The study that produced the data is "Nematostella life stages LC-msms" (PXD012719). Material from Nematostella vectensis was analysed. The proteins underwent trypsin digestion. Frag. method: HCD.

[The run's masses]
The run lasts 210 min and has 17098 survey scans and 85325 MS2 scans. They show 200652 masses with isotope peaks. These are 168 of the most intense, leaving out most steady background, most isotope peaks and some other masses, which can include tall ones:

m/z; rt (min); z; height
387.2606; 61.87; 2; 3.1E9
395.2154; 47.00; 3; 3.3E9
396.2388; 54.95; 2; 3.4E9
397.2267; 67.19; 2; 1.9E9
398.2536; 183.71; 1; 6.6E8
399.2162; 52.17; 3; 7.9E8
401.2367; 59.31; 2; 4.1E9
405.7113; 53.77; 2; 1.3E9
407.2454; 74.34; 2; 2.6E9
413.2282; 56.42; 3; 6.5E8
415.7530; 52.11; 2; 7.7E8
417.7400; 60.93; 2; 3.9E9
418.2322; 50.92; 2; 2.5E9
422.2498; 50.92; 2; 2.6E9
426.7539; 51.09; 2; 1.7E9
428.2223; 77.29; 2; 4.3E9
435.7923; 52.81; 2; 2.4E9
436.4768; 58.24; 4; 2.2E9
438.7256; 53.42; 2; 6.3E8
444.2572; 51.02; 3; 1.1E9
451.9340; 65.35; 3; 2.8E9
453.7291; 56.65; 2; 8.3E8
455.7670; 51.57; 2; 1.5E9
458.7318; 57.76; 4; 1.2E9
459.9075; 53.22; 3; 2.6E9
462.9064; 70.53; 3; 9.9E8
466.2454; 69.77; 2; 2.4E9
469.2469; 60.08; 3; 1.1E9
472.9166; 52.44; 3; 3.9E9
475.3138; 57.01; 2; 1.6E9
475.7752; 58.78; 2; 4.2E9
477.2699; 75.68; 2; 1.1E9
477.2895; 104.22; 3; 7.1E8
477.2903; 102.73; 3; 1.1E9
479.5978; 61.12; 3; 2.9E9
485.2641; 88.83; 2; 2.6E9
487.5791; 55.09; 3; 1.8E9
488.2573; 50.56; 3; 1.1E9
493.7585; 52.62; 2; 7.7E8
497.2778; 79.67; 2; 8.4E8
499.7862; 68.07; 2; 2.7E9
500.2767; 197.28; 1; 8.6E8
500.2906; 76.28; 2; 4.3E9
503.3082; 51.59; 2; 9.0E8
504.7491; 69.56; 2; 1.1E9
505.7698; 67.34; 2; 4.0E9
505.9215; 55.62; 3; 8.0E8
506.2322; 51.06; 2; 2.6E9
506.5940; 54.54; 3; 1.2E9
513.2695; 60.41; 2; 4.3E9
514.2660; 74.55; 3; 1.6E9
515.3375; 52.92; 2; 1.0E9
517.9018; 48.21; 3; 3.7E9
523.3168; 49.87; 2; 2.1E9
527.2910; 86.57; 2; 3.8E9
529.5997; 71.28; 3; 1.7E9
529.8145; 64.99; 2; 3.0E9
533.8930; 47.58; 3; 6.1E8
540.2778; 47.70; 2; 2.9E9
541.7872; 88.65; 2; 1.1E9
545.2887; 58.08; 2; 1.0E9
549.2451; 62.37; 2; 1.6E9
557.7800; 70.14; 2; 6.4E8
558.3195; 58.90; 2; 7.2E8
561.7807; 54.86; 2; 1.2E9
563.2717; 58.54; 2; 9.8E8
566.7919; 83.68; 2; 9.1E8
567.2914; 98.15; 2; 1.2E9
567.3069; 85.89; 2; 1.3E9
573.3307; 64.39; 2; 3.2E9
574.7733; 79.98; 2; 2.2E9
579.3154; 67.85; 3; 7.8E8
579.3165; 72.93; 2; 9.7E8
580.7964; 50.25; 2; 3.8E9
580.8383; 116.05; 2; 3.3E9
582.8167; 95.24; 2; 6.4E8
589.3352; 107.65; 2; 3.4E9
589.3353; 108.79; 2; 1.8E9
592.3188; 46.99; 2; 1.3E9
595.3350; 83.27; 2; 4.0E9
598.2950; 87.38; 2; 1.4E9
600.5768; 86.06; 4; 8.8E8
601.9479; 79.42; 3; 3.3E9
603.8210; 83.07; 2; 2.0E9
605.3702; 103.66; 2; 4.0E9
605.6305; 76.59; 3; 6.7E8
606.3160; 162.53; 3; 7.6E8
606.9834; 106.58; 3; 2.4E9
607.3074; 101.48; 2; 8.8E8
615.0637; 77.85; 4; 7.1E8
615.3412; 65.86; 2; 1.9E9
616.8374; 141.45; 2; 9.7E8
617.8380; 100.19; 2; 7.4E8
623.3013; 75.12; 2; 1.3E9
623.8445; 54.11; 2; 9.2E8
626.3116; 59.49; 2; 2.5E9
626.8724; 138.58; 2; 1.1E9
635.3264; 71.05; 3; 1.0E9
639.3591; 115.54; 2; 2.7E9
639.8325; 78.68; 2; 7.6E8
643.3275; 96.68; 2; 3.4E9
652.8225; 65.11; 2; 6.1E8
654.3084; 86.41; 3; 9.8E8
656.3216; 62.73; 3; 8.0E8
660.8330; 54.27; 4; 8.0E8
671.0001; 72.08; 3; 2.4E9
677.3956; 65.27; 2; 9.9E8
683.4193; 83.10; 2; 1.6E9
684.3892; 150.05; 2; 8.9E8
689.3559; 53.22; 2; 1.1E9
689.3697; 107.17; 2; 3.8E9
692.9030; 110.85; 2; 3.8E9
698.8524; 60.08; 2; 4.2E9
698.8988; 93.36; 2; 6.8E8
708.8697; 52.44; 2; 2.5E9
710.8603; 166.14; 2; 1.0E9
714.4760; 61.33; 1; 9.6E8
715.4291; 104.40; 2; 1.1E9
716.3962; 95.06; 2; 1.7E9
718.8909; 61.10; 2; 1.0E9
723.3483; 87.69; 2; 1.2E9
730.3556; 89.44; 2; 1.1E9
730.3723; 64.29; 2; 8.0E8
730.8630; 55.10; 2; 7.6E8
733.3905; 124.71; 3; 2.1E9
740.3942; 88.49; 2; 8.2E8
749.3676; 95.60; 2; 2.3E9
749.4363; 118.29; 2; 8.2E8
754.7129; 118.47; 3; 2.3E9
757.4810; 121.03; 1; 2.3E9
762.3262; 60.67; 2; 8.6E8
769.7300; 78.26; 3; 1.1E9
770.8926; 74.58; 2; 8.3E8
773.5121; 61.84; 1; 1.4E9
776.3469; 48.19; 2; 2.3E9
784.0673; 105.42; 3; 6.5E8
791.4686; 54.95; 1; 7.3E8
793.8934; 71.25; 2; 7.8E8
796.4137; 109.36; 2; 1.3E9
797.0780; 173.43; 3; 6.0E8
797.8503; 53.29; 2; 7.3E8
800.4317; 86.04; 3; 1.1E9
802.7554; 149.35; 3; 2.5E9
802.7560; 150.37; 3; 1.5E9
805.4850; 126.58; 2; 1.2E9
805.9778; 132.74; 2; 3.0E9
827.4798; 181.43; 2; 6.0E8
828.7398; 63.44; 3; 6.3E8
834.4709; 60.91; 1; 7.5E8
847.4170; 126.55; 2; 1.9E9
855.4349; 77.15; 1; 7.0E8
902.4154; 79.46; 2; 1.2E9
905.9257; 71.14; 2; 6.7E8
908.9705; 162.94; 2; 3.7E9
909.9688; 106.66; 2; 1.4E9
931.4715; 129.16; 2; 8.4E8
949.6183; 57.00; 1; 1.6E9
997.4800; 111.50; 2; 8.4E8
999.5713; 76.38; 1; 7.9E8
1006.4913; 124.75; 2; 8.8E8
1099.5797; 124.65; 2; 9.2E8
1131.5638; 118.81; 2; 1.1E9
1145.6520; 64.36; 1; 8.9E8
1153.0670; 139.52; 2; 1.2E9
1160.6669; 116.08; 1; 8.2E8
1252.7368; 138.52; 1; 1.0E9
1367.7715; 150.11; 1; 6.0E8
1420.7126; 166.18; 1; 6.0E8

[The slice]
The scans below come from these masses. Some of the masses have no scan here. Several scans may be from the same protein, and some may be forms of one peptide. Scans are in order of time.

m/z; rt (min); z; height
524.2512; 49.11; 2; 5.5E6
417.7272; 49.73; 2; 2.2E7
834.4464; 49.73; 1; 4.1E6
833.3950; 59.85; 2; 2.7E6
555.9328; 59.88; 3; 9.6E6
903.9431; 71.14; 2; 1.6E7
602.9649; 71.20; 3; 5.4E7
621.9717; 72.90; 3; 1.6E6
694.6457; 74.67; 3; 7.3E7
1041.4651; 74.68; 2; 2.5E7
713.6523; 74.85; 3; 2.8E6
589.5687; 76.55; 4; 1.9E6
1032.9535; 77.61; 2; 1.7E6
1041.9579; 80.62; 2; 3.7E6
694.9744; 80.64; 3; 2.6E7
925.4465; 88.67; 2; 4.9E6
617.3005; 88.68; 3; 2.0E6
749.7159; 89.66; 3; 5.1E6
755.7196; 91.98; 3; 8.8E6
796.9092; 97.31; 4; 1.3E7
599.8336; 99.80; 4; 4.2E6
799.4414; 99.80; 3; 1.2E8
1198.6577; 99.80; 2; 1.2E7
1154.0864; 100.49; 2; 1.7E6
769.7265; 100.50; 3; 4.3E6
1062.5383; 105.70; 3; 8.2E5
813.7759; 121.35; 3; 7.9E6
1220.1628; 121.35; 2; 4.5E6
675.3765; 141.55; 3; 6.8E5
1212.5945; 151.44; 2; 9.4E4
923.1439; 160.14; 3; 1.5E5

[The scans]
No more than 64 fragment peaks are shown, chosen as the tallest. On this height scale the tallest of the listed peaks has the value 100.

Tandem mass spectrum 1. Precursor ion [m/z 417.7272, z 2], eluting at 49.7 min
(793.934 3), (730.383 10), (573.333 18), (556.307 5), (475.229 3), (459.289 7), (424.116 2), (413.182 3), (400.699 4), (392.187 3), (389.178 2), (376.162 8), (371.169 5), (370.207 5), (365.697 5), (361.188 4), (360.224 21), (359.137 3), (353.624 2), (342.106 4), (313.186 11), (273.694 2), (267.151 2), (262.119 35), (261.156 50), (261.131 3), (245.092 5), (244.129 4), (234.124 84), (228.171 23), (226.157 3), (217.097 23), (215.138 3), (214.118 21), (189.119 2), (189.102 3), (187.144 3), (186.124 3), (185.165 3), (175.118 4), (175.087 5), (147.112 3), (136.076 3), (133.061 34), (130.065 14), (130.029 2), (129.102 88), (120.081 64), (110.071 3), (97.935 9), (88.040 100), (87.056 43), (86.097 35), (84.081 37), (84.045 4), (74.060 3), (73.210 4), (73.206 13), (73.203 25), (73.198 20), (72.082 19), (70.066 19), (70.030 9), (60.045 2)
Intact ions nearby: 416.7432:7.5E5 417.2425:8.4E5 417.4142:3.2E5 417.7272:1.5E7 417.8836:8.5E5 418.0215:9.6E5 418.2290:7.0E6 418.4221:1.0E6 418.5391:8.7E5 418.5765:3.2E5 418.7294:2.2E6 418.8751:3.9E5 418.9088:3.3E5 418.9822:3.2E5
Peptide matches:
* NFNVVKN (secure)
From: 3-keto-disaccharide hydrolase domain-containing protein (NEMVEDRAFT_v1g246689, A7SQ30)
Annotation: {"y1": 133.061, "y2": 261.156, "y3": 360.224, "y4": 459.289, "y5": 573.333, "b2": 262.119, "b3": 376.162, "b4": 475.229, "y2-NH3": 244.129, "y5-NH3": 556.307, "b2-NH3": 245.092, "b3-NH3": 359.137, "a1": 87.056, "a2": 234.124, "internal NV-CO": 186.124, "internal NV": 214.118, "internal VK": 228.171, "internal NVV": 313.186, "internal FNV": 361.188, "Imm-V": 72.082, "Imm-K-NH3": 84.081, "Imm-F": 120.081}

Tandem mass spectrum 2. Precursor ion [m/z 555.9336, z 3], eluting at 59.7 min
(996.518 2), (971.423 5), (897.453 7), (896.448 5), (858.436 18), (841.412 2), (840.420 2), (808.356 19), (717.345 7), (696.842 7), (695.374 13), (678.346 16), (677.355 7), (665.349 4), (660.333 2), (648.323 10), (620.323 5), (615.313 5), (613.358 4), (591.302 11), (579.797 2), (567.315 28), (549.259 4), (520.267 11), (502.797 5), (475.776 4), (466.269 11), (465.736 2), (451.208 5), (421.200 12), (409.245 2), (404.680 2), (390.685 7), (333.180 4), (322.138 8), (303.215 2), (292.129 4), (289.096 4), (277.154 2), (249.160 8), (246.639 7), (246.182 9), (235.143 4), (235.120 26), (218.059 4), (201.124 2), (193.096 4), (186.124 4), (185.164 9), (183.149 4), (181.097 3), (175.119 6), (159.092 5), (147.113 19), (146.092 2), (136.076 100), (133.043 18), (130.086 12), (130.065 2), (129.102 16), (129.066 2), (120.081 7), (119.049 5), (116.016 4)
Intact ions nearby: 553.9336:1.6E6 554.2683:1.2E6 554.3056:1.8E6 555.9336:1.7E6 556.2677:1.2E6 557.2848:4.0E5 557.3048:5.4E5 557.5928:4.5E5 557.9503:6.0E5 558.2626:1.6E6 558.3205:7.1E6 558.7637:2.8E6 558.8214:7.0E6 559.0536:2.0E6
Peptide matches:
* PHWVAGC[+57.0215]YQTGYVK (secure)
From: 3-keto-disaccharide hydrolase domain-containing protein (NEMVEDRAFT_v1g246689, A7SQ30)
Annotation: {"y1": 147.113, "y2": 246.182, "y3": 409.245, "y4": 466.269, "y5": 567.315, "y6": 695.374, "y7": 858.436, "b2": 235.120, "b3": 421.200, "b4": 520.267, "b5": 591.302, "b6": 648.323, "b7": 808.356, "b7 2+": 404.680, "b8": 971.423, "y1-H2O": 129.102, "y1-NH3": 130.086, "y6-H2O": 677.355, "y6-NH3": 678.346, "y7-H2O": 840.420, "y7-NH3": 841.412, "internal AG": 129.066, "internal GC[+57.0215]": 218.059, "internal AGC[+57.0215]": 289.096, "internal YQ": 292.129, "internal TGY": 322.138, "Imm-C(cam)": 133.043, "Imm-Y": 136.076, "Imm-W": 159.092}

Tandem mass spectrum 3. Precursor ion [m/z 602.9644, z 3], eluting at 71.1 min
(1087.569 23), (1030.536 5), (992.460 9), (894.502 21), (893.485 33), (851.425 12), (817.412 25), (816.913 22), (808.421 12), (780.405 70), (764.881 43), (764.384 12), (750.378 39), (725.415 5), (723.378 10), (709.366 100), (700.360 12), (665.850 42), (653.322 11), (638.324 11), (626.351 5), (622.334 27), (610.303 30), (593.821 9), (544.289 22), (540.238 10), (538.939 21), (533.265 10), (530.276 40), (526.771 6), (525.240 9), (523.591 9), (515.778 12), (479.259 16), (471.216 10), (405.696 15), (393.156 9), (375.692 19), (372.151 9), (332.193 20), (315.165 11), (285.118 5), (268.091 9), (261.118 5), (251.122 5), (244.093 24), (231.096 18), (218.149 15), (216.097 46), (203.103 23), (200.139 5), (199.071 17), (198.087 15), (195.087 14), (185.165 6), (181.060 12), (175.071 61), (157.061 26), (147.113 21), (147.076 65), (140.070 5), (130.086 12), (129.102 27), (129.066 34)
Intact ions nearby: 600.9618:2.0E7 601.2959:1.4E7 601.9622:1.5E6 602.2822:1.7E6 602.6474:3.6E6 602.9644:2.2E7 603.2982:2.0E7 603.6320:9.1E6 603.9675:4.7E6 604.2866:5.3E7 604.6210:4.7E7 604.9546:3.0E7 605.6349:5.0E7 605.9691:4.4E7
Peptide matches:
* SSSQSSGVGHLGIMFNAK (secure)
From: 3-keto-disaccharide hydrolase domain-containing protein (NEMVEDRAFT_v1g246689, A7SQ30)
Annotation: {"y1": 147.113, "y2": 218.149, "y3": 332.193, "y4": 479.259, "y5": 610.303, "y6": 723.378, "y7": 780.405, "y8": 893.485, "y9 2+": 515.778, "y10": 1087.569, "y10 2+": 544.289, "y11 2+": 593.821, "y12 2+": 622.334, "y13 2+": 665.850, "y14 2+": 709.366, "y16 2+": 816.913, "b2": 175.071, "y1-H2O": 129.102, "y1-NH3": 130.086, "y2-H2O": 200.139, "y3-NH3": 315.165, "y14-H2O 2+": 700.360, "y15-H2O 2+": 764.384, "y15-NH3 2+": 764.881, "y17-H2O 2+": 851.425, "b2-H2O": 157.061, "b3-H2O": 244.093, "b4-H2O": 372.151, "a2": 147.076, "internal GH": 195.087, "internal SQ-H2O": 198.087, "internal SQ": 216.097, "internal MFN": 393.156, "y16 2+ iso1": 817.412}

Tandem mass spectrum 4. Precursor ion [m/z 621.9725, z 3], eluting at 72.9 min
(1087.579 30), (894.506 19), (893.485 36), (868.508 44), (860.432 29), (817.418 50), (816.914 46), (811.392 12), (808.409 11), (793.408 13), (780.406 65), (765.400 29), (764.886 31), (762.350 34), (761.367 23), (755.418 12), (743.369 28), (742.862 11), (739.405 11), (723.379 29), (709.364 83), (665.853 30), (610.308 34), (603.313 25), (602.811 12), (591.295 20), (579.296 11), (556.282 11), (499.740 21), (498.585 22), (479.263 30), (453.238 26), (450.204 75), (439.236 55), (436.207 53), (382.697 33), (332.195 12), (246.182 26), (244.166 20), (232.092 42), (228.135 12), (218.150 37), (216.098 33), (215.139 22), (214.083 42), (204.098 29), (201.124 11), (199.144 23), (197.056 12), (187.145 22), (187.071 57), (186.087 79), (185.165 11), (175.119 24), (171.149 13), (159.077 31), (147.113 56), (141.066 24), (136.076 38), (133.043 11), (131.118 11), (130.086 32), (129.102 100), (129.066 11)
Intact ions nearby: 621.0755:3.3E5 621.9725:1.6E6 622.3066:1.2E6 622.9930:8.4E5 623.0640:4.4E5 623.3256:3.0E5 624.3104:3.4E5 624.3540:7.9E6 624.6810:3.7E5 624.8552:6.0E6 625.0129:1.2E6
Peptide matches: no reliable match

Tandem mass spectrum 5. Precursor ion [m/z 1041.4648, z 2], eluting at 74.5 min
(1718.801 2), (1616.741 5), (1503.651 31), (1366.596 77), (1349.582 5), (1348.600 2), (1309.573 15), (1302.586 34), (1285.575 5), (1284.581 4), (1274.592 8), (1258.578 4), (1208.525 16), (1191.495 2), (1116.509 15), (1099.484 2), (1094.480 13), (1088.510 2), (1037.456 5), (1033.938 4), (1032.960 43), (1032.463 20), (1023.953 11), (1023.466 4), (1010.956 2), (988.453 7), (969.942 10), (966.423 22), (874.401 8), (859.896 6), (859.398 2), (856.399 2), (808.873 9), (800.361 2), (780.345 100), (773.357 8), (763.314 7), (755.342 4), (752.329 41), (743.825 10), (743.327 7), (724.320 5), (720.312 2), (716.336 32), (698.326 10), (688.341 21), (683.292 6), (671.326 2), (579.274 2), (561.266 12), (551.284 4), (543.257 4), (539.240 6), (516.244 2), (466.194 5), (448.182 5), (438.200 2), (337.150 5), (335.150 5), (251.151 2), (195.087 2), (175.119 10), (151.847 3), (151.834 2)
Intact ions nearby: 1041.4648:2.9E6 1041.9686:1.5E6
Peptide matches:
* GSGYTLHGTNGAWPGSGFC[+57.0215]R (secure)
From: 3-keto-disaccharide hydrolase domain-containing protein (NEMVEDRAFT_v1g246689, A7SQ30)
Annotation: {"y1": 175.119, "y2": 335.150, "y4": 539.240, "y6": 683.292, "y7": 780.345, "y8": 966.423, "y9": 1037.456, "y10": 1094.480, "y11": 1208.525, "y12": 1309.573, "y13": 1366.596, "y14": 1503.651, "y14 2+": 752.329, "y15": 1616.741, "y15 2+": 808.873, "y16 2+": 859.398, "b5": 466.194, "b6": 579.274, "b7": 716.336, "b8": 773.357, "b9": 874.401, "b10": 988.453, "b12": 1116.509, "b13": 1302.586, "y7-NH3": 763.314, "y11-NH3": 1191.495, "y13-NH3": 1349.582, "y14-H2O 2+": 743.327, "y14-NH3 2+": 743.825, "y15-NH3 2+": 800.361, "b5-H2O": 448.182, "b6-H2O": 561.266, "b7-H2O": 698.326, "b8-H2O": 755.342, "b9-H2O": 856.399, "b12-NH3": 1099.484, "b13-H2O": 1284.581, "b15-NH3 2+": 720.312, "a5": 438.200, "a6": 551.284, "a7": 688.341, "a12": 1088.510, "a13": 1274.592, "precursor-H2O 2+": 1032.463, "precursor-NH3 2+": 1032.960, "internal HG": 195.087, "internal LH": 251.151, "b13-H2O iso1": 1285.575}

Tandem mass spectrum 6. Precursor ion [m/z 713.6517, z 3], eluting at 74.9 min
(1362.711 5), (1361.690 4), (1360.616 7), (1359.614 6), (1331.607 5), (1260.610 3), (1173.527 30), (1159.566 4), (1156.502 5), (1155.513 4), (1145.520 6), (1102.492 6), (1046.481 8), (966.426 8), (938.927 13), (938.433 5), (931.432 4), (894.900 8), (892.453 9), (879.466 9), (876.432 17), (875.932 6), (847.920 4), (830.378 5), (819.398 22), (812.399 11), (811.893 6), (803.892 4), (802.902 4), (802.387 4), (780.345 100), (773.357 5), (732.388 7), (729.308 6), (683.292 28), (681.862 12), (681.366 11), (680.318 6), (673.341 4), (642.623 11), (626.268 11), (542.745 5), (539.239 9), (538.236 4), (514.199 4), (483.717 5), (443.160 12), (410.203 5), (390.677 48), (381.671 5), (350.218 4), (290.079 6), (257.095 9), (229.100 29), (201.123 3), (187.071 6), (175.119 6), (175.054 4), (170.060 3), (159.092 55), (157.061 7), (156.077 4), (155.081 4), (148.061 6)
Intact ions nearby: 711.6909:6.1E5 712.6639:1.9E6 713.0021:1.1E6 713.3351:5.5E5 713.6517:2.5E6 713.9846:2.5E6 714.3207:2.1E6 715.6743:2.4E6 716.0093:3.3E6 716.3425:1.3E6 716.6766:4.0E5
Peptide matches:
* [+57.0215]-GSGYTLHGTNGAWPGSGFC[+57.0215]R (uncertain)
* GSGYTLH[+57.0215]GTNGAWPGSGFC[+57.0215]R (outside chance)
Positional isomers that this scan does not fully resolve.
From: 3-keto-disaccharide hydrolase domain-containing protein (NEMVEDRAFT_v1g246689, A7SQ30), if the peptide is right
Annotation for the first candidate: {"y1": 175.119, "y4": 539.239, "y5": 626.268, "y6": 683.292, "y7": 780.345, "y7 2+": 390.677, "y8": 966.426, "y8 2+": 483.717, "b7": 773.357, "b8": 830.378, "b9": 931.432, "b11": 1102.492, "b12": 1173.527, "b13": 1359.614, "y7-H2O 2+": 381.671, "b11-H2O 2+": 542.745, "b12-H2O": 1155.513, "b12-NH3": 1156.502, "a8": 802.387, "a13": 1331.607, "internal PG": 155.081, "Imm-W": 159.092, "b13 iso1": 1360.616}

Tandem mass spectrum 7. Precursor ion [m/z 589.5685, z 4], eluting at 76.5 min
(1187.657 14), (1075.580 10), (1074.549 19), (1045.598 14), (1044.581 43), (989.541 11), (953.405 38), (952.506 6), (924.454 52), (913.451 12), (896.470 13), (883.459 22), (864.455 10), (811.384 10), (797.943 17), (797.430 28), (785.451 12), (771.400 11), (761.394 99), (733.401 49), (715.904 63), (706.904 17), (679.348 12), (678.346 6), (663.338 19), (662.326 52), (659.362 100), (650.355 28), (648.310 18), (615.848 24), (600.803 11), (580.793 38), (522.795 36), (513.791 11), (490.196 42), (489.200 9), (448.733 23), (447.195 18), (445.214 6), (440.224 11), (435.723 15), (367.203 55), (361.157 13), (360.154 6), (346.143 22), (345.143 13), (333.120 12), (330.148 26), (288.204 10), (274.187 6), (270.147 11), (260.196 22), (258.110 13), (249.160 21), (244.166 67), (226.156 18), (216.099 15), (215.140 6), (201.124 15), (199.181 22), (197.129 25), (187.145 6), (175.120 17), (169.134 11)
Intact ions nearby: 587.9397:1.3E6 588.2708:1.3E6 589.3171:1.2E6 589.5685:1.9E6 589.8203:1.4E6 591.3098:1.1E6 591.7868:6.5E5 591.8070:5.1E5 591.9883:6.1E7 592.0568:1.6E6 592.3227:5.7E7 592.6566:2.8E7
Peptide matches:
* IYRDNVYLSSVPTRFTPTPK isolated at M+1 (probable)
From: 3-keto-disaccharide hydrolase domain-containing protein (NEMVEDRAFT_v1g246689, A7SQ30)
Annotation: {"y2": 244.166, "y9": 1044.581, "y9 2+": 522.795, "y11 2+": 615.848, "y12 2+": 659.362, "y13 2+": 715.904, "y14 2+": 797.430, "b5": 662.326, "b6": 761.394, "b7": 924.454, "y2-H2O": 226.156, "y9-H2O 2+": 513.791, "y12-H2O 2+": 650.355, "y13-H2O 2+": 706.904, "y17-H2O 2+": 952.506, "a2": 249.160, "a6": 733.401, "internal VP-CO": 169.134, "internal VP": 197.129, "internal LS": 201.124}

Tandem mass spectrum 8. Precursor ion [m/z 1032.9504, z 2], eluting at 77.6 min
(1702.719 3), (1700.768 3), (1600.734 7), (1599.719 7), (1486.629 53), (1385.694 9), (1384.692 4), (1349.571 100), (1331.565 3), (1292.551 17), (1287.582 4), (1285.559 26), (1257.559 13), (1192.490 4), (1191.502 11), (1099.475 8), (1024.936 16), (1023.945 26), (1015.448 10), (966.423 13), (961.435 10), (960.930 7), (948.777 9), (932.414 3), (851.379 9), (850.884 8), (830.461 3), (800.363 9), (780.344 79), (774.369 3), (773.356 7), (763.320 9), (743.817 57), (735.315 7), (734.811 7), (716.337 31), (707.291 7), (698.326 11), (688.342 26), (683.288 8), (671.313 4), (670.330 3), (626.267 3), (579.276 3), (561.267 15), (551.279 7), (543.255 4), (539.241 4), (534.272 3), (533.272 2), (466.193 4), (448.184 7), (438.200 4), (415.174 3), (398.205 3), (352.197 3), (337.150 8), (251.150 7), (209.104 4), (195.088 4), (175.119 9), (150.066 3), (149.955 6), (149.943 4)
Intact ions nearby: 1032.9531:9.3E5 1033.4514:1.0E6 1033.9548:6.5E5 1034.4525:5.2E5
Compared with scan 5, this peptide measures about 17.03 Da lighter. The peaks in common include that scan's b6, b7, b8, y1, y4, y6, y7 and y8. Shifted by that mass: that scan's b12 to 1099.475, b13 to 1285.559, y11 to 1191.502, y12 to 1292.551, y13 to 1349.571.
Peptide matches:
* GSGYTLHGTN[-17.0265]GAWPGSGFC[+57.0215]R (favoured)
From: 3-keto-disaccharide hydrolase domain-containing protein (NEMVEDRAFT_v1g246689, A7SQ30), if the peptide is right
Annotation: {"y1": 175.119, "y4": 539.241, "y5": 626.267, "y6": 683.288, "y7": 780.344, "y8": 966.423, "y11": 1191.502, "y12": 1292.551, "y13": 1349.571, "y14": 1486.629, "y14 2+": 743.817, "y15": 1599.719, "y15 2+": 800.363, "y16": 1700.768, "y16 2+": 850.884, "y17 2+": 932.414, "y18 2+": 960.930, "b5": 466.193, "b6": 579.276, "b7": 716.337, "b8": 773.356, "b12": 1099.475, "b13": 1285.559, "y7-NH3": 763.320, "y13-H2O": 1331.565, "y14-H2O 2+": 734.811, "y14-NH3 2+": 735.315, "b5-H2O": 448.184, "b6-H2O": 561.267, "b7-H2O": 698.326, "a5": 438.200, "a6": 551.279, "a7": 688.342, "a13": 1257.559, "precursor-H2O 2+": 1023.945, "internal HG": 195.088, "internal LH": 251.150, "internal TLH": 352.197, "y16 2+ iso1": 851.379, "y18 2+ iso1": 961.435, "y15 iso1": 1600.734}

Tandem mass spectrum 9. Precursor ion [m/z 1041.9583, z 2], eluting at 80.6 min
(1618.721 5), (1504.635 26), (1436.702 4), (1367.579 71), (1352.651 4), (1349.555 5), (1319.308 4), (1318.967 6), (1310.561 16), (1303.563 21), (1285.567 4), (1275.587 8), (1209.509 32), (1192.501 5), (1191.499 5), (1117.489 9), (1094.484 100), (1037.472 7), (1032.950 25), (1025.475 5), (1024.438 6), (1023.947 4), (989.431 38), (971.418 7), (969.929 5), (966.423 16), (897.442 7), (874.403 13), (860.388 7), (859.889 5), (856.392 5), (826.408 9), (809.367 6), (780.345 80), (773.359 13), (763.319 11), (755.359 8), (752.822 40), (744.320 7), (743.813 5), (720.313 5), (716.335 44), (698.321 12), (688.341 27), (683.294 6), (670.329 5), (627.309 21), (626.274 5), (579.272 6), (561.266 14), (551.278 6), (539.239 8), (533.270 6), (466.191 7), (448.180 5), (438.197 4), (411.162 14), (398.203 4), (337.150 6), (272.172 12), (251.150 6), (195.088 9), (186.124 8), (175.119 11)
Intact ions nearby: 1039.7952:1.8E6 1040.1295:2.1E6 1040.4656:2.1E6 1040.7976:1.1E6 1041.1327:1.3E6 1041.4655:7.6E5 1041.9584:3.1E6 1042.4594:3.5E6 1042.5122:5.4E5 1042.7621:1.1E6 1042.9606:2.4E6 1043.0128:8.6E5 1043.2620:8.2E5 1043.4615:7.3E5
Relative to scan 5, this peptide measures about 0.99 Da heavier. Shared peaks include scan 5's b8, b9, y1, y4, y6, y7, y8 and y10. Moved by the same mass: that scan's b10 to 989.431, b12 to 1117.489, b13 to 1303.563, y11 to 1209.509, y12 to 1310.561.
Peptide matches:
* GSGYTLHGTN[+0.9840]GAWPGSGFC[+57.0215]R (secure)
From: 3-keto-disaccharide hydrolase domain-containing protein (NEMVEDRAFT_v1g246689, A7SQ30)
Annotation: {"y1": 175.119, "y4": 539.239, "y5": 626.274, "y6": 683.294, "y7": 780.345, "y8": 966.423, "y10": 1094.484, "y11": 1209.509, "y12": 1310.561, "y13": 1367.579, "y14": 1504.635, "y14 2+": 752.822, "y15 2+": 809.367, "y16 2+": 859.889, "y18 2+": 969.929, "b5": 466.191, "b6": 579.272, "b7": 716.335, "b8": 773.359, "b9": 874.403, "b10": 989.431, "b12": 1117.489, "b13": 1303.563, "y7-NH3": 763.319, "y11-H2O": 1191.499, "y13-H2O": 1349.555, "y14-H2O 2+": 743.813, "b5-H2O": 448.180, "b6-H2O": 561.266, "b7-H2O": 698.321, "b9-H2O": 856.392, "b10-H2O": 971.418, "b13-H2O": 1285.567, "b15-H2O 2+": 720.313, "a5": 438.197, "a6": 551.278, "a7": 688.341, "precursor-H2O 2+": 1032.950, "internal HG": 195.088, "internal LH": 251.150, "internal HGTN[+0.9840]": 411.162, "y14-H2O 2+ iso1": 744.320, "y16 2+ iso1": 860.388, "y11-H2O iso1": 1192.501}

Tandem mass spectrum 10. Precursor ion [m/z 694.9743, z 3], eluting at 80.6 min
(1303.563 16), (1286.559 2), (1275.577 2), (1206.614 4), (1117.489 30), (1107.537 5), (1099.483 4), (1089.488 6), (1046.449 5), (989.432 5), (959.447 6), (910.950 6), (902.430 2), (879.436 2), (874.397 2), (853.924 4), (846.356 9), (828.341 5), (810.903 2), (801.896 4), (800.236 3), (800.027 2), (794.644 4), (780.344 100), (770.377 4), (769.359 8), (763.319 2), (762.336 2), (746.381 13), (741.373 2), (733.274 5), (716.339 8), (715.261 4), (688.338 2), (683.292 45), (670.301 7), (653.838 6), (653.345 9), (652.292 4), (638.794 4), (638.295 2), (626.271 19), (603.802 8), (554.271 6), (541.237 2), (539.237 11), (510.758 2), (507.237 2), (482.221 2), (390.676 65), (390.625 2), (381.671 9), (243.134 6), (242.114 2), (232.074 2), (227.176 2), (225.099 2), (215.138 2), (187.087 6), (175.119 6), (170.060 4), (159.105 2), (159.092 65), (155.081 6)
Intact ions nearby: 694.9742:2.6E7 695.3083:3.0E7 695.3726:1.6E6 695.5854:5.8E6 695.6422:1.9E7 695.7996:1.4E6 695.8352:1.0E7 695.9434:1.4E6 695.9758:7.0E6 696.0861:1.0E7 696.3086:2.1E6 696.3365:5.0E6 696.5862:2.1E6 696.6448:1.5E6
The same neutral mass as scan 9, in a different charge state and at about the same time. The peaks in common include scan 9's b10, b12, b13, y1, y4, y5, y6 and y7.
Peptide matches:
* GSGYTLHGTN[+0.9840]GAWPGSGFC[+57.0215]R (secure)
From: 3-keto-disaccharide hydrolase domain-containing protein (NEMVEDRAFT_v1g246689, A7SQ30)
Annotation: {"y1": 175.119, "y3": 482.221, "y4": 539.237, "y5": 626.271, "y6": 683.292, "y7": 780.344, "y7 2+": 390.676, "b7": 716.339, "b9": 874.397, "b10": 989.432, "b11": 1046.449, "b12": 1117.489, "b13": 1303.563, "b13 2+": 652.292, "y7-H2O": 762.336, "y7-NH3": 763.319, "y7-H2O 2+": 381.671, "b12-H2O": 1099.483, "b13-NH3": 1286.559, "a7": 688.338, "a12": 1089.488, "a13": 1275.577, "internal PG": 155.081, "internal TL": 215.138, "internal PGS": 242.114, "Imm-W": 159.092}

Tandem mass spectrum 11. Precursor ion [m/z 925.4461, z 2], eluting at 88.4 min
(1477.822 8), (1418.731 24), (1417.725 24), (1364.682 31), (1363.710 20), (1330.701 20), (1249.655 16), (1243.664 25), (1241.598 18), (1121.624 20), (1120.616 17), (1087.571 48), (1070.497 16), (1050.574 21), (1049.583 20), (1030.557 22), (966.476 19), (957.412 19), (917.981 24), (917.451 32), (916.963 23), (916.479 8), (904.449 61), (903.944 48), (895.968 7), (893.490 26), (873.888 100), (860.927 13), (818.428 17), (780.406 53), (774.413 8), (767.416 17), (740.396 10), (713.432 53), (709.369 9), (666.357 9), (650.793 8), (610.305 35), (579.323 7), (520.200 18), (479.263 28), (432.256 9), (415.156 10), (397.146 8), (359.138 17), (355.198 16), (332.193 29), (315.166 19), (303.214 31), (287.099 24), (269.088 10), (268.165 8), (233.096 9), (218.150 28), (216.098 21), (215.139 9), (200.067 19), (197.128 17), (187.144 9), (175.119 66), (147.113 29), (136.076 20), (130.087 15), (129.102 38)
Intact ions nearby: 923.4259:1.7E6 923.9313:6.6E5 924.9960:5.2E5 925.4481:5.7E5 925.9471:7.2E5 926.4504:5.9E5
Against scan 3, the neutral mass is about 43.01 Da heavier. The peaks in common include that scan's y2, y3, y4, y5, y7, y8, y10 and y14 2+.
Peptide matches:
* [+43.0058]-SSSQSSGVGHLGIMFNAK (probable)
From: 3-keto-disaccharide hydrolase domain-containing protein (NEMVEDRAFT_v1g246689, A7SQ30)
Annotation: {"y1": 147.113, "y2": 218.150, "y3": 332.193, "y4": 479.263, "y5": 610.305, "y7": 780.406, "y8": 893.490, "y9": 1030.557, "y10": 1087.571, "y12": 1243.664, "y13": 1330.701, "y14": 1417.725, "y14 2+": 709.369, "b5": 520.200, "b10": 957.412, "b11": 1070.497, "y1-H2O": 129.102, "y1-NH3": 130.087, "y3-NH3": 315.166, "b2-H2O": 200.067, "b3-H2O": 287.099, "b4-H2O": 415.156, "y14 iso1": 1418.731}

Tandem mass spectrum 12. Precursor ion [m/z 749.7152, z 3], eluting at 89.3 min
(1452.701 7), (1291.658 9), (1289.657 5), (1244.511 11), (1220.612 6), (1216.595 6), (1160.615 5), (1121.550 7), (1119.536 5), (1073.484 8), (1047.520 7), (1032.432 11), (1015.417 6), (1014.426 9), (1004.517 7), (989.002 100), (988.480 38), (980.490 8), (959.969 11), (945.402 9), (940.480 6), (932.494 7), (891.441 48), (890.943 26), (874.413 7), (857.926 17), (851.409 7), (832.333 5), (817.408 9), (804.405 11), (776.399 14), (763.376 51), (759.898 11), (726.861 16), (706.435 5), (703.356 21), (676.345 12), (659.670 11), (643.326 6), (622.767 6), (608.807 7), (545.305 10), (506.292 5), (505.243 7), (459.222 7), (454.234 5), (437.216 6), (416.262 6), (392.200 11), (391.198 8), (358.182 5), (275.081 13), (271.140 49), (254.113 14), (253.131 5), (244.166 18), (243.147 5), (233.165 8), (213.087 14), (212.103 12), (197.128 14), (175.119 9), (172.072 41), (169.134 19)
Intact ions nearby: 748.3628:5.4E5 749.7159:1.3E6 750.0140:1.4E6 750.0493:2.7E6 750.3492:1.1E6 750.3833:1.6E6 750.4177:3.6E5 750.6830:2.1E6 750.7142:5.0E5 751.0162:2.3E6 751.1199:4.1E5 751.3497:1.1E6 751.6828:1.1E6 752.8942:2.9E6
Peptide matches:
* NGVPVFDNLAVNRPC[+57.0215]VN[-17.0265]GPPK (uncertain)
* NGVPVFDNLAVN[-17.0265]RPC[+57.0215]VNGPPK (outside chance)
Positional isomers that this scan does not fully resolve.
From: 3-keto-disaccharide hydrolase domain-containing protein (NEMVEDRAFT_v1g246689, A7SQ30), if the peptide is right
Annotation for the first candidate: {"y2": 244.166, "y8": 851.409, "y10": 1121.550, "y11": 1220.612, "y12": 1291.658, "y14 2+": 759.898, "y15 2+": 817.408, "y16 2+": 890.943, "y17 2+": 940.480, "y18 2+": 989.002, "y18 3+": 659.670, "b2": 172.072, "b3": 271.140, "y18-NH3 2+": 980.490, "b3-H2O": 253.131, "b3-NH3": 254.113, "a3": 243.147, "internal PVFD": 459.222, "y16 2+ iso1": 891.441}

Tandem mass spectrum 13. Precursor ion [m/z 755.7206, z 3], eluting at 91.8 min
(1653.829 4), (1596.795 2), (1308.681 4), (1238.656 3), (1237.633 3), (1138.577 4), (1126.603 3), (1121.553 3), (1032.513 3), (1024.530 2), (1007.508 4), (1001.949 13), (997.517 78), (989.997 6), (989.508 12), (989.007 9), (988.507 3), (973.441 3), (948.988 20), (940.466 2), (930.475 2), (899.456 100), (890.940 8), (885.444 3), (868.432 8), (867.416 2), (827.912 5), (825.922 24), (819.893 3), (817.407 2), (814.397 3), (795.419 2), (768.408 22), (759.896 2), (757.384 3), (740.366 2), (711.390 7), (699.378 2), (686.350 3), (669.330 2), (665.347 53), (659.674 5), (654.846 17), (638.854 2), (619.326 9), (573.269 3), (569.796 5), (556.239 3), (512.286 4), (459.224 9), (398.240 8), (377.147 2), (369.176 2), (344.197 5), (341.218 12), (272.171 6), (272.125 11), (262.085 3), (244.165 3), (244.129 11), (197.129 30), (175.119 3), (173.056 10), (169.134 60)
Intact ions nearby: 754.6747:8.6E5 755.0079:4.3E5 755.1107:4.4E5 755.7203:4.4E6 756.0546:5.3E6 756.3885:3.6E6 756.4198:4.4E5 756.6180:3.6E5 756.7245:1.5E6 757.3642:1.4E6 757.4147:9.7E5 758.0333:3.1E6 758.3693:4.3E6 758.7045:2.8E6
Peptide matches:
* N[+0.9840]GVPVFDNLAVNRPC[+57.0215]VNGPPK (secure)
From: 3-keto-disaccharide hydrolase domain-containing protein (NEMVEDRAFT_v1g246689, A7SQ30)
Annotation: {"y2": 244.165, "y3": 341.218, "y4": 398.240, "y5": 512.286, "y8": 868.432, "y9": 1024.530, "y10": 1138.577, "y10 2+": 569.796, "y11 2+": 619.326, "y12": 1308.681, "y12 2+": 654.846, "y13 2+": 711.390, "y14 2+": 768.408, "y15 2+": 825.922, "y16 2+": 899.456, "y17 2+": 948.988, "y18 2+": 997.517, "y18 3+": 665.347, "b2": 173.056, "b3": 272.125, "b4": 369.176, "b15 2+": 827.912, "y9-NH3": 1007.508, "y10-NH3": 1121.553, "y14-NH3 2+": 759.896, "y15-NH3 2+": 817.407, "y16-NH3 2+": 890.940, "y18-H2O 2+": 988.507, "y18-NH3 2+": 989.007, "a3": 244.129, "internal VP-CO": 169.134, "internal VP": 197.129, "internal PVF": 344.197, "internal FDN": 377.147, "internal PVFD": 459.224, "internal PVFDN": 573.269, "internal PVFDNL": 686.350, "y18-NH3 2+ iso1": 989.508}

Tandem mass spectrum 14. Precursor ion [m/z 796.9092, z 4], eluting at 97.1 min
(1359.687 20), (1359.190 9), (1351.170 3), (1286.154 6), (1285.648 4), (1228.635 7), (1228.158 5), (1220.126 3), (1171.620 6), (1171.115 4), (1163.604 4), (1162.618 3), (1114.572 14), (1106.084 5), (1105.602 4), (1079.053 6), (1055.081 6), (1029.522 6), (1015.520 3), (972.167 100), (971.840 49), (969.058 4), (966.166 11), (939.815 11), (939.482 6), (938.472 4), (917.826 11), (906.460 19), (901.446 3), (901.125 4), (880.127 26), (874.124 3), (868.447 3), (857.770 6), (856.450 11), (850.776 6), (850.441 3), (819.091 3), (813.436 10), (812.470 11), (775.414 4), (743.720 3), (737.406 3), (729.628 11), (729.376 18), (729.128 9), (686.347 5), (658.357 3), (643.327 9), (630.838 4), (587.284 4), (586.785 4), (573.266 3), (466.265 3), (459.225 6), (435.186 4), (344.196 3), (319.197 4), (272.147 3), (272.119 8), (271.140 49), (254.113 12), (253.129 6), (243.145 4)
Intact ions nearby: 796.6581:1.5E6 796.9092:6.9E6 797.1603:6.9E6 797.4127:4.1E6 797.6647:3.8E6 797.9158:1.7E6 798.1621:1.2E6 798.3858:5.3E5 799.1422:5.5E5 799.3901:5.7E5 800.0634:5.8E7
Peptide matches:
* NGVPVFDNLAVNRPC[+57.0215]VNGPPKGQTWFTAK isolated at M+1 (probable)
From: 3-keto-disaccharide hydrolase domain-containing protein (NEMVEDRAFT_v1g246689, A7SQ30)
Annotation: {"y3": 319.197, "y4": 466.265, "y8": 938.472, "y11 2+": 630.838, "y18 2+": 1029.522, "y19 2+": 1079.053, "y20 2+": 1114.572, "y21 2+": 1171.115, "y22 3+": 819.091, "y23 2+": 1285.648, "y24 2+": 1359.190, "y24 3+": 906.460, "y25 3+": 939.482, "y26 3+": 971.840, "y26 4+": 729.128, "b3": 271.140, "b25 2+": 1359.687, "b3-H2O": 253.129, "b3-NH3": 254.113, "b25-NH3 2+": 1351.170, "a3": 243.145, "internal PVF": 344.196, "internal PVFD": 459.225, "internal PVFDN": 573.266, "internal PVFDNL": 686.347, "y26 4+ iso1": 729.376, "y26 4+ iso2": 729.628, "y25 3+ iso1": 939.815, "y26 3+ iso1": 972.167, "y21 2+ iso1": 1171.620, "y23 2+ iso1": 1286.154}

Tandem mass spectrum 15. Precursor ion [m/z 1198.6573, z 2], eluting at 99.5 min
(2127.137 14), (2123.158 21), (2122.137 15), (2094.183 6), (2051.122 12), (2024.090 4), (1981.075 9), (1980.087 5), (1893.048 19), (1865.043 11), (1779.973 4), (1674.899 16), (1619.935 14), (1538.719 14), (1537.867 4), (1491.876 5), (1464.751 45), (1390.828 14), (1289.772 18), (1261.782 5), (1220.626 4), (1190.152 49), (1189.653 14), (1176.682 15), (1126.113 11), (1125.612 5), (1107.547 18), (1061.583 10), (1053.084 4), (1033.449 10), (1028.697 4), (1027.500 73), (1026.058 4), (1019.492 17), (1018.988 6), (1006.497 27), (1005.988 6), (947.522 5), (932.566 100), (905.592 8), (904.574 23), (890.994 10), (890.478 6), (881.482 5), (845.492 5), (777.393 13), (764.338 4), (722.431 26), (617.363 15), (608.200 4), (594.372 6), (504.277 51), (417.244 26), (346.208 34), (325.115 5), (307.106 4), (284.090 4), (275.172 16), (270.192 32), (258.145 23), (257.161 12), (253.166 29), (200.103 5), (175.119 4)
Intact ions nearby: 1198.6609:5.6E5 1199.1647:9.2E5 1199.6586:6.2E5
Peptide matches:
* LRPLNQPIPFLTTQC[+57.0215]ISAAQK (secure)
From: 3-keto-disaccharide hydrolase domain-containing protein (NEMVEDRAFT_v1g246689, A7SQ30)
Annotation: {"y2": 275.172, "y3": 346.208, "y4": 417.244, "y5": 504.277, "y6": 617.363, "y7": 777.393, "y9": 1006.497, "y10": 1107.547, "y11": 1220.626, "y13": 1464.751, "y15": 1674.899, "y19": 2127.137, "b2": 270.192, "b5": 594.372, "b6": 722.431, "b8": 932.566, "b10": 1176.682, "b11": 1289.772, "b12": 1390.828, "b13": 1491.876, "b14": 1619.935, "b15": 1779.973, "b15 2+": 890.478, "b16": 1893.048, "b17": 1980.087, "b18": 2051.122, "b18 2+": 1026.058, "b19": 2122.137, "b19 2+": 1061.583, "b20 2+": 1125.612, "y2-H2O": 257.161, "y2-NH3": 258.145, "b2-NH3": 253.166, "b15-H2O 2+": 881.482, "b19-NH3 2+": 1053.084, "a8": 904.574, "a11": 1261.782, "a16": 1865.043, "precursor-H2O 2+": 1189.653, "precursor-NH3 2+": 1190.152, "internal AQ": 200.103, "b20 2+ iso1": 1126.113, "b17 iso1": 1981.075, "b19 iso1": 2123.158}

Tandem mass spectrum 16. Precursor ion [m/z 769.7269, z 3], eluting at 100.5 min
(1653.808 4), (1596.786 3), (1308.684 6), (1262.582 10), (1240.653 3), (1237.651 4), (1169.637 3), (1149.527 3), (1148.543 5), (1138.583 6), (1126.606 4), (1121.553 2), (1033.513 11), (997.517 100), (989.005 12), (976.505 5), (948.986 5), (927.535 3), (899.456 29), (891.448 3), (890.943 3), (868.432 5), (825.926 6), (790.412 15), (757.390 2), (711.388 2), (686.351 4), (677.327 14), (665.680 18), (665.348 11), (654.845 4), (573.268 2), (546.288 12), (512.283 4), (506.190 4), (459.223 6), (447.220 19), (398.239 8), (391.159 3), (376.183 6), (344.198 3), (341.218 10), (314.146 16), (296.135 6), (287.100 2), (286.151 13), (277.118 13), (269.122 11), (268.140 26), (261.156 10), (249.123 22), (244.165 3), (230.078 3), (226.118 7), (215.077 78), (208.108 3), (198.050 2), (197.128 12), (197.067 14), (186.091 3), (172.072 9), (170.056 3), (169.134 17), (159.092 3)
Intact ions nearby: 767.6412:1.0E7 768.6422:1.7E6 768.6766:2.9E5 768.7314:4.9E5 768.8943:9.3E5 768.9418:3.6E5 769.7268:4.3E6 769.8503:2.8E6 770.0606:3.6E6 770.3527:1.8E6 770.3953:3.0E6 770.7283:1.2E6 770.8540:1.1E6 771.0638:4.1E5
Compared with scan 13, the neutral mass is about 42.02 Da heavier. The peaks in common include that scan's y12, y12 2+, y13 2+, y15 2+, y16 2+, y17 2+, y18 2+ and y18 3+. Moved by the same mass: that scan's b2 to 215.077, b3 to 314.146.
Peptide matches:
* [+43.0058]-NGVPVFDNLAVNRPC[+57.0215]VNGPPK (probable)
From: 3-keto-disaccharide hydrolase domain-containing protein (NEMVEDRAFT_v1g246689, A7SQ30)
Annotation: {"y2": 244.165, "y3": 341.218, "y4": 398.239, "y5": 512.283, "y8": 868.432, "y10": 1138.583, "y11": 1237.651, "y12": 1308.684, "y12 2+": 654.845, "y13 2+": 711.388, "y15 2+": 825.926, "y16 2+": 899.456, "y17 2+": 948.986, "y18 2+": 997.517, "y18 3+": 665.348, "b2": 215.077, "b3": 314.146, "y10-NH3": 1121.553, "y16-NH3 2+": 890.943, "y18-NH3 2+": 989.005, "b2-H2O": 197.067, "b2-NH3": 198.050, "b3-H2O": 296.135, "a3": 286.151, "internal VP-CO": 169.134, "internal NG": 172.072, "internal VP": 197.128, "internal DN": 230.078, "internal NGP": 269.122, "internal PVF": 344.198, "internal PVFD": 459.223, "internal PVFDN": 573.268, "internal PVFDNL": 686.351, "y18 3+ iso1": 665.680, "y16-NH3 2+ iso1": 891.448}

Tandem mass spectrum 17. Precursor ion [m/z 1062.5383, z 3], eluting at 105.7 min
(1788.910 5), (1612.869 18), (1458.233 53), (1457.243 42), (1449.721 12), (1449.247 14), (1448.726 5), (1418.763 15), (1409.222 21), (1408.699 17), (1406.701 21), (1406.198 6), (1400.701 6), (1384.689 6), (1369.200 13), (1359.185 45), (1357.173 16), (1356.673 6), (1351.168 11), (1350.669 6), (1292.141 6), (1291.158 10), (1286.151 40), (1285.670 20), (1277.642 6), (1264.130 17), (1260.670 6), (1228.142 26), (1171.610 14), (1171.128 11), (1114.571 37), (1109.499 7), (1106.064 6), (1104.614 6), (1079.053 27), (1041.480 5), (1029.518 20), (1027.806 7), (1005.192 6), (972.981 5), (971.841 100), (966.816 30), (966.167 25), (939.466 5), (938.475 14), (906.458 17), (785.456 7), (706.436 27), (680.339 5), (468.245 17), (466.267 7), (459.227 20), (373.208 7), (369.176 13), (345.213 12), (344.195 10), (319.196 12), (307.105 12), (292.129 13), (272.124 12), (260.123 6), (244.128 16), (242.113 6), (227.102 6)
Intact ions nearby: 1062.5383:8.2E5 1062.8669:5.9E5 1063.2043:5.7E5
Peptide matches:
* N[+0.9840]GVPVFDNLAVNRPC[+57.0215]VNGPPKGQTWFTAK isolated at M+1 (probable)
From: 3-keto-disaccharide hydrolase domain-containing protein (NEMVEDRAFT_v1g246689, A7SQ30)
Annotation: {"y3": 319.196, "y4": 466.267, "y8": 938.475, "y11": 1260.670, "y18 2+": 1029.518, "y19 2+": 1079.053, "y20 2+": 1114.571, "y21 2+": 1171.128, "y22 2+": 1228.142, "y24 2+": 1359.185, "y25 2+": 1408.699, "y26 2+": 1457.243, "b3": 272.124, "b4": 369.176, "b5": 468.245, "y20-NH3 2+": 1106.064, "y24-NH3 2+": 1350.669, "y26-NH3 2+": 1448.726, "b9-H2O": 939.466, "b25-H2O 2+": 1351.168, "a3": 244.128, "internal PVF": 344.195}

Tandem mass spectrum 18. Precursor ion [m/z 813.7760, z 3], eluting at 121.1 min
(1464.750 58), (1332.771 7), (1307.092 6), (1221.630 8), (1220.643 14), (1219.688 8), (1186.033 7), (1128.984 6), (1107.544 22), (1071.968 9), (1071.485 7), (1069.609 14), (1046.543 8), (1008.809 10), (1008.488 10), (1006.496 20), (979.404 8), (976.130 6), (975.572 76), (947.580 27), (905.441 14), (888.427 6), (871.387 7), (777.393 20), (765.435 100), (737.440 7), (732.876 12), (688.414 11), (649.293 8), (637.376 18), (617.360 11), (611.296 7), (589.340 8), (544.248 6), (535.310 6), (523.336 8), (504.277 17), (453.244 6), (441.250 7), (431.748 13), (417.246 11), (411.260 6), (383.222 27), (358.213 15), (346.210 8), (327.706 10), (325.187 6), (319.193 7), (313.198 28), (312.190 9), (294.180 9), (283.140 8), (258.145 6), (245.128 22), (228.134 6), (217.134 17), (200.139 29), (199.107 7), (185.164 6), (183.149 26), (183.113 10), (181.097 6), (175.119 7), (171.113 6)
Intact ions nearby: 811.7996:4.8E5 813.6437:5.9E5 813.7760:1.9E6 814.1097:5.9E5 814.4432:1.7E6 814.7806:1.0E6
Relative to scan 15, the neutral mass is about 43.01 Da heavier. Recurring here: that scan's y3, y4, y5, y6, y7, y9, y10 and y13. Moved by the same mass: scan 15's b2 to 313.198, b5 to 637.376, b6 to 765.435, b8 to 975.572, b10 to 1219.688.
Peptide matches:
* [+43.0058]-LRPLNQPIPFLTTQC[+57.0215]ISAAQK (probable)
From: 3-keto-disaccharide hydrolase domain-containing protein (NEMVEDRAFT_v1g246689, A7SQ30)
Annotation: {"y3": 346.210, "y4": 417.246, "y5": 504.277, "y6": 617.360, "y7": 777.393, "y8": 905.441, "y9": 1006.496, "y10": 1107.544, "y13": 1464.750, "y13 2+": 732.876, "b2": 313.198, "b4": 523.336, "b5": 637.376, "b5 2+": 319.193, "b6": 765.435, "b6 2+": 383.222, "b7 2+": 431.748, "b8": 975.572, "b10": 1219.688, "b11": 1332.771, "y2-NH3": 258.145, "y8-NH3": 888.427, "a6": 737.440, "a8": 947.580, "internal LN-CO": 200.139, "internal PF-CO": 217.134, "internal LN": 228.134, "internal PF": 245.128, "internal PLN": 325.187, "internal IPF": 358.213, "internal PLNQ": 453.244}

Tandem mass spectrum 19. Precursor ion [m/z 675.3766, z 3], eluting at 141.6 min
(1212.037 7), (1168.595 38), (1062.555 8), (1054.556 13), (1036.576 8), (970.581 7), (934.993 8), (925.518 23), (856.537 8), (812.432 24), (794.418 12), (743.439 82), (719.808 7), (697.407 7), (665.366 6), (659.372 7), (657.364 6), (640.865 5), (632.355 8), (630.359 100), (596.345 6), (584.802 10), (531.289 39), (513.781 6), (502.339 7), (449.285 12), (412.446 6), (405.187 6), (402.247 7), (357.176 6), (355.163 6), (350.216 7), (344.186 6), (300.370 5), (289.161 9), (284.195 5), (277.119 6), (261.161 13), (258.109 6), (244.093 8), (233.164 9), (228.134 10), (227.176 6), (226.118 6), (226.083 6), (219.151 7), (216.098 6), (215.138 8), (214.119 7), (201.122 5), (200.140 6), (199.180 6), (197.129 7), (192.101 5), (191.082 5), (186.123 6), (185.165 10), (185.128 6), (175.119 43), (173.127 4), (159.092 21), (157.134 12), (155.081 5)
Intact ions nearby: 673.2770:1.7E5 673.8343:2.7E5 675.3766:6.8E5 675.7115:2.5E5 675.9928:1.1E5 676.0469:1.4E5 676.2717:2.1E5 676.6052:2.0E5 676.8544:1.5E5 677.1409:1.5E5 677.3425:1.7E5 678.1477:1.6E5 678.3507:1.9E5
Peptide matches:
* IVHVFSEIENILVELNR (secure)
From: D-isomer specific 2-hydroxyacid dehydrogenase NAD-binding domain-containing protein (NEMVEDRAFT_v1g205338, A7S1G9)
Annotation: {"y1": 175.119, "y2": 289.161, "y3": 402.247, "y4": 531.289, "y5": 630.359, "y6": 743.439, "y7": 856.537, "y8": 970.581, "b3": 350.216, "b4": 449.285, "b5": 596.345, "b7": 812.432, "b8": 925.518, "b9": 1054.556, "b10": 1168.595, "b10 2+": 584.802, "b6-H2O": 665.366, "b7-H2O": 794.418, "a2": 185.165, "internal IL-CO": 199.180, "internal NI-CO": 200.140, "internal EN-CO": 216.098, "internal EN-H2O": 226.083, "internal IL": 227.176, "internal NI": 228.134, "internal EN": 244.093, "internal IEN": 357.176}

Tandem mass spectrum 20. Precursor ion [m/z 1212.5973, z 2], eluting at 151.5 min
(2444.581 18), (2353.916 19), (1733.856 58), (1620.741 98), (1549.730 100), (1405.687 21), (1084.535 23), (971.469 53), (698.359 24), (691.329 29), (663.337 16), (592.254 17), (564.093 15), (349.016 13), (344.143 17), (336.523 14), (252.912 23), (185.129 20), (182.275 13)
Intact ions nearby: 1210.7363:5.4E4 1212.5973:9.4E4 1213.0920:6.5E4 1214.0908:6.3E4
Peptide matches:
* ALYDEVIAGSGYTISADFYNVR (probable)
From: 3-keto-disaccharide hydrolase domain-containing protein (NEMVEDRAFT_v1g246689, A7SQ30)
Annotation: {"y5": 698.359, "y8": 971.469, "y9": 1084.535, "y12": 1405.687, "y14": 1549.730, "y15": 1620.741, "y16": 1733.856, "b2": 185.129, "b5": 592.254, "b6": 691.329, "a6": 663.337, "internal DEV": 344.143}

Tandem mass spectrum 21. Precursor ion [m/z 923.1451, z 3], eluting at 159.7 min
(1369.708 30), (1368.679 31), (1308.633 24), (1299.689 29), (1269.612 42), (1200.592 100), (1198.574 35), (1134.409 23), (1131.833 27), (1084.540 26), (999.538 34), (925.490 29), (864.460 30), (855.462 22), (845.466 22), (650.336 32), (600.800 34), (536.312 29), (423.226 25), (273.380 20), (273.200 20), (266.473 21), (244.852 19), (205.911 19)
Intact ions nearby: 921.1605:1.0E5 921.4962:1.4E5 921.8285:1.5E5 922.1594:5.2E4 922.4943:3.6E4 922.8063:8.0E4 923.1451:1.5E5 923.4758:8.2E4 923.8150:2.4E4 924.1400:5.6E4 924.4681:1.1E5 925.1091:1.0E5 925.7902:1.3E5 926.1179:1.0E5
Peptide matches:
* TISAHFSALASGGVVVANGYDNVIEFK isolated at M+1 (probable)
From: 3-keto-disaccharide hydrolase domain-containing protein (NEMVEDRAFT_v1g246689, A7SQ30)
Annotation: {"y3": 423.226, "y4": 536.312, "y7": 864.460, "y9": 1084.540, "y10": 1198.574, "y11": 1269.612, "y12": 1368.679, "b10": 999.538, "b13": 1200.592, "b13 2+": 600.800, "b14": 1299.689, "b14 2+": 650.336}

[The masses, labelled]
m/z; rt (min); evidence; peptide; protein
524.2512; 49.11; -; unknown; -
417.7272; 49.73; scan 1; NFNVVKN; 3-keto-disaccharide hydrolase domain-containing protein (A7SQ30)
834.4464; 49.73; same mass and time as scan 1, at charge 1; NFNVVKN; 3-keto-disaccharide hydrolase domain-containing protein (A7SQ30)
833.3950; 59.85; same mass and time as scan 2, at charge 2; PHWVAGC[+57.0215]YQTGYVK; 3-keto-disaccharide hydrolase domain-containing protein (A7SQ30)
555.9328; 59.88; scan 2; PHWVAGC[+57.0215]YQTGYVK; 3-keto-disaccharide hydrolase domain-containing protein (A7SQ30)
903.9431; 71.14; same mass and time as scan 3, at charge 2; SSSQSSGVGHLGIMFNAK; 3-keto-disaccharide hydrolase domain-containing protein (A7SQ30)
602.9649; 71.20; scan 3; SSSQSSGVGHLGIMFNAK; 3-keto-disaccharide hydrolase domain-containing protein (A7SQ30)
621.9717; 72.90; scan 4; unknown; -
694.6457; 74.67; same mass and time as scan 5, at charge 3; GSGYTLHGTNGAWPGSGFC[+57.0215]R; 3-keto-disaccharide hydrolase domain-containing protein (A7SQ30)
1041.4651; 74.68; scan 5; GSGYTLHGTNGAWPGSGFC[+57.0215]R; 3-keto-disaccharide hydrolase domain-containing protein (A7SQ30)
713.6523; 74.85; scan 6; [+57.0215]-GSGYTLHGTNGAWPGSGFC[+57.0215]R (only a guess); 3-keto-disaccharide hydrolase domain-containing protein (A7SQ30), if the peptide is right
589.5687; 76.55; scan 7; IYRDNVYLSSVPTRFTPTPK isolated at M+1; 3-keto-disaccharide hydrolase domain-containing protein (A7SQ30)
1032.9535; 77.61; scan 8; GSGYTLHGTN[-17.0265]GAWPGSGFC[+57.0215]R (uncertain); 3-keto-disaccharide hydrolase domain-containing protein (A7SQ30), if the peptide is right
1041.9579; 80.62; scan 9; GSGYTLHGTN[+0.9840]GAWPGSGFC[+57.0215]R; 3-keto-disaccharide hydrolase domain-containing protein (A7SQ30)
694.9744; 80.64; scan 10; GSGYTLHGTN[+0.9840]GAWPGSGFC[+57.0215]R; 3-keto-disaccharide hydrolase domain-containing protein (A7SQ30)
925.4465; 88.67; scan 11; [+43.0058]-SSSQSSGVGHLGIMFNAK; 3-keto-disaccharide hydrolase domain-containing protein (A7SQ30)
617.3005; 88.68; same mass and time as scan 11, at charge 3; [+43.0058]-SSSQSSGVGHLGIMFNAK; 3-keto-disaccharide hydrolase domain-containing protein (A7SQ30)
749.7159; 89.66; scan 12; NGVPVFDNLAVNRPC[+57.0215]VN[-17.0265]GPPK (uncertain); 3-keto-disaccharide hydrolase domain-containing protein (A7SQ30), if the peptide is right
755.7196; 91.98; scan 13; N[+0.9840]GVPVFDNLAVNRPC[+57.0215]VNGPPK; 3-keto-disaccharide hydrolase domain-containing protein (A7SQ30)
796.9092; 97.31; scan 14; NGVPVFDNLAVNRPC[+57.0215]VNGPPKGQTWFTAK isolated at M+1; 3-keto-disaccharide hydrolase domain-containing protein (A7SQ30)
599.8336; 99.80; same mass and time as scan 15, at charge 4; LRPLNQPIPFLTTQC[+57.0215]ISAAQK; 3-keto-disaccharide hydrolase domain-containing protein (A7SQ30)
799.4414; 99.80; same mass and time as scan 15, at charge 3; LRPLNQPIPFLTTQC[+57.0215]ISAAQK; 3-keto-disaccharide hydrolase domain-containing protein (A7SQ30)
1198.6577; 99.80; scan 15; LRPLNQPIPFLTTQC[+57.0215]ISAAQK; 3-keto-disaccharide hydrolase domain-containing protein (A7SQ30)
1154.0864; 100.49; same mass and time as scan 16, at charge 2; [+43.0058]-NGVPVFDNLAVNRPC[+57.0215]VNGPPK; 3-keto-disaccharide hydrolase domain-containing protein (A7SQ30)
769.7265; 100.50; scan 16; [+43.0058]-NGVPVFDNLAVNRPC[+57.0215]VNGPPK; 3-keto-disaccharide hydrolase domain-containing protein (A7SQ30)
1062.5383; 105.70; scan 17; N[+0.9840]GVPVFDNLAVNRPC[+57.0215]VNGPPKGQTWFTAK isolated at M+1; 3-keto-disaccharide hydrolase domain-containing protein (A7SQ30)
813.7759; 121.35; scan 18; [+43.0058]-LRPLNQPIPFLTTQC[+57.0215]ISAAQK; 3-keto-disaccharide hydrolase domain-containing protein (A7SQ30)
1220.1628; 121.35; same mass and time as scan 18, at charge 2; [+43.0058]-LRPLNQPIPFLTTQC[+57.0215]ISAAQK; 3-keto-disaccharide hydrolase domain-containing protein (A7SQ30)
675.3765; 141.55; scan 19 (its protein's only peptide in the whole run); IVHVFSEIENILVELNR; D-isomer specific 2-hydroxyacid dehydrogenase NAD-binding domain-containing protein (A7S1G9) (rests on one peptide)
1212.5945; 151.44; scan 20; ALYDEVIAGSGYTISADFYNVR; 3-keto-disaccharide hydrolase domain-containing protein (A7SQ30)
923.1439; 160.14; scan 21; TISAHFSALASGGVVVANGYDNVIEFK isolated at M+1; 3-keto-disaccharide hydrolase domain-containing protein (A7SQ30)

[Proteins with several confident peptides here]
- Scans 1, 2, 3, 5, 7, 9, 10, 11, 13, 14, 15, 16, 17, 18, 20 and 21: 10 peptides of 3-keto-disaccharide hydrolase domain-containing protein (NEMVEDRAFT_v1g246689, A7SQ30). These scans cover residues 472-514, 524-543, 563-625, 628-645 and 715-748 of its 748 residues. Scans 6, 8 and 12 may belong here too.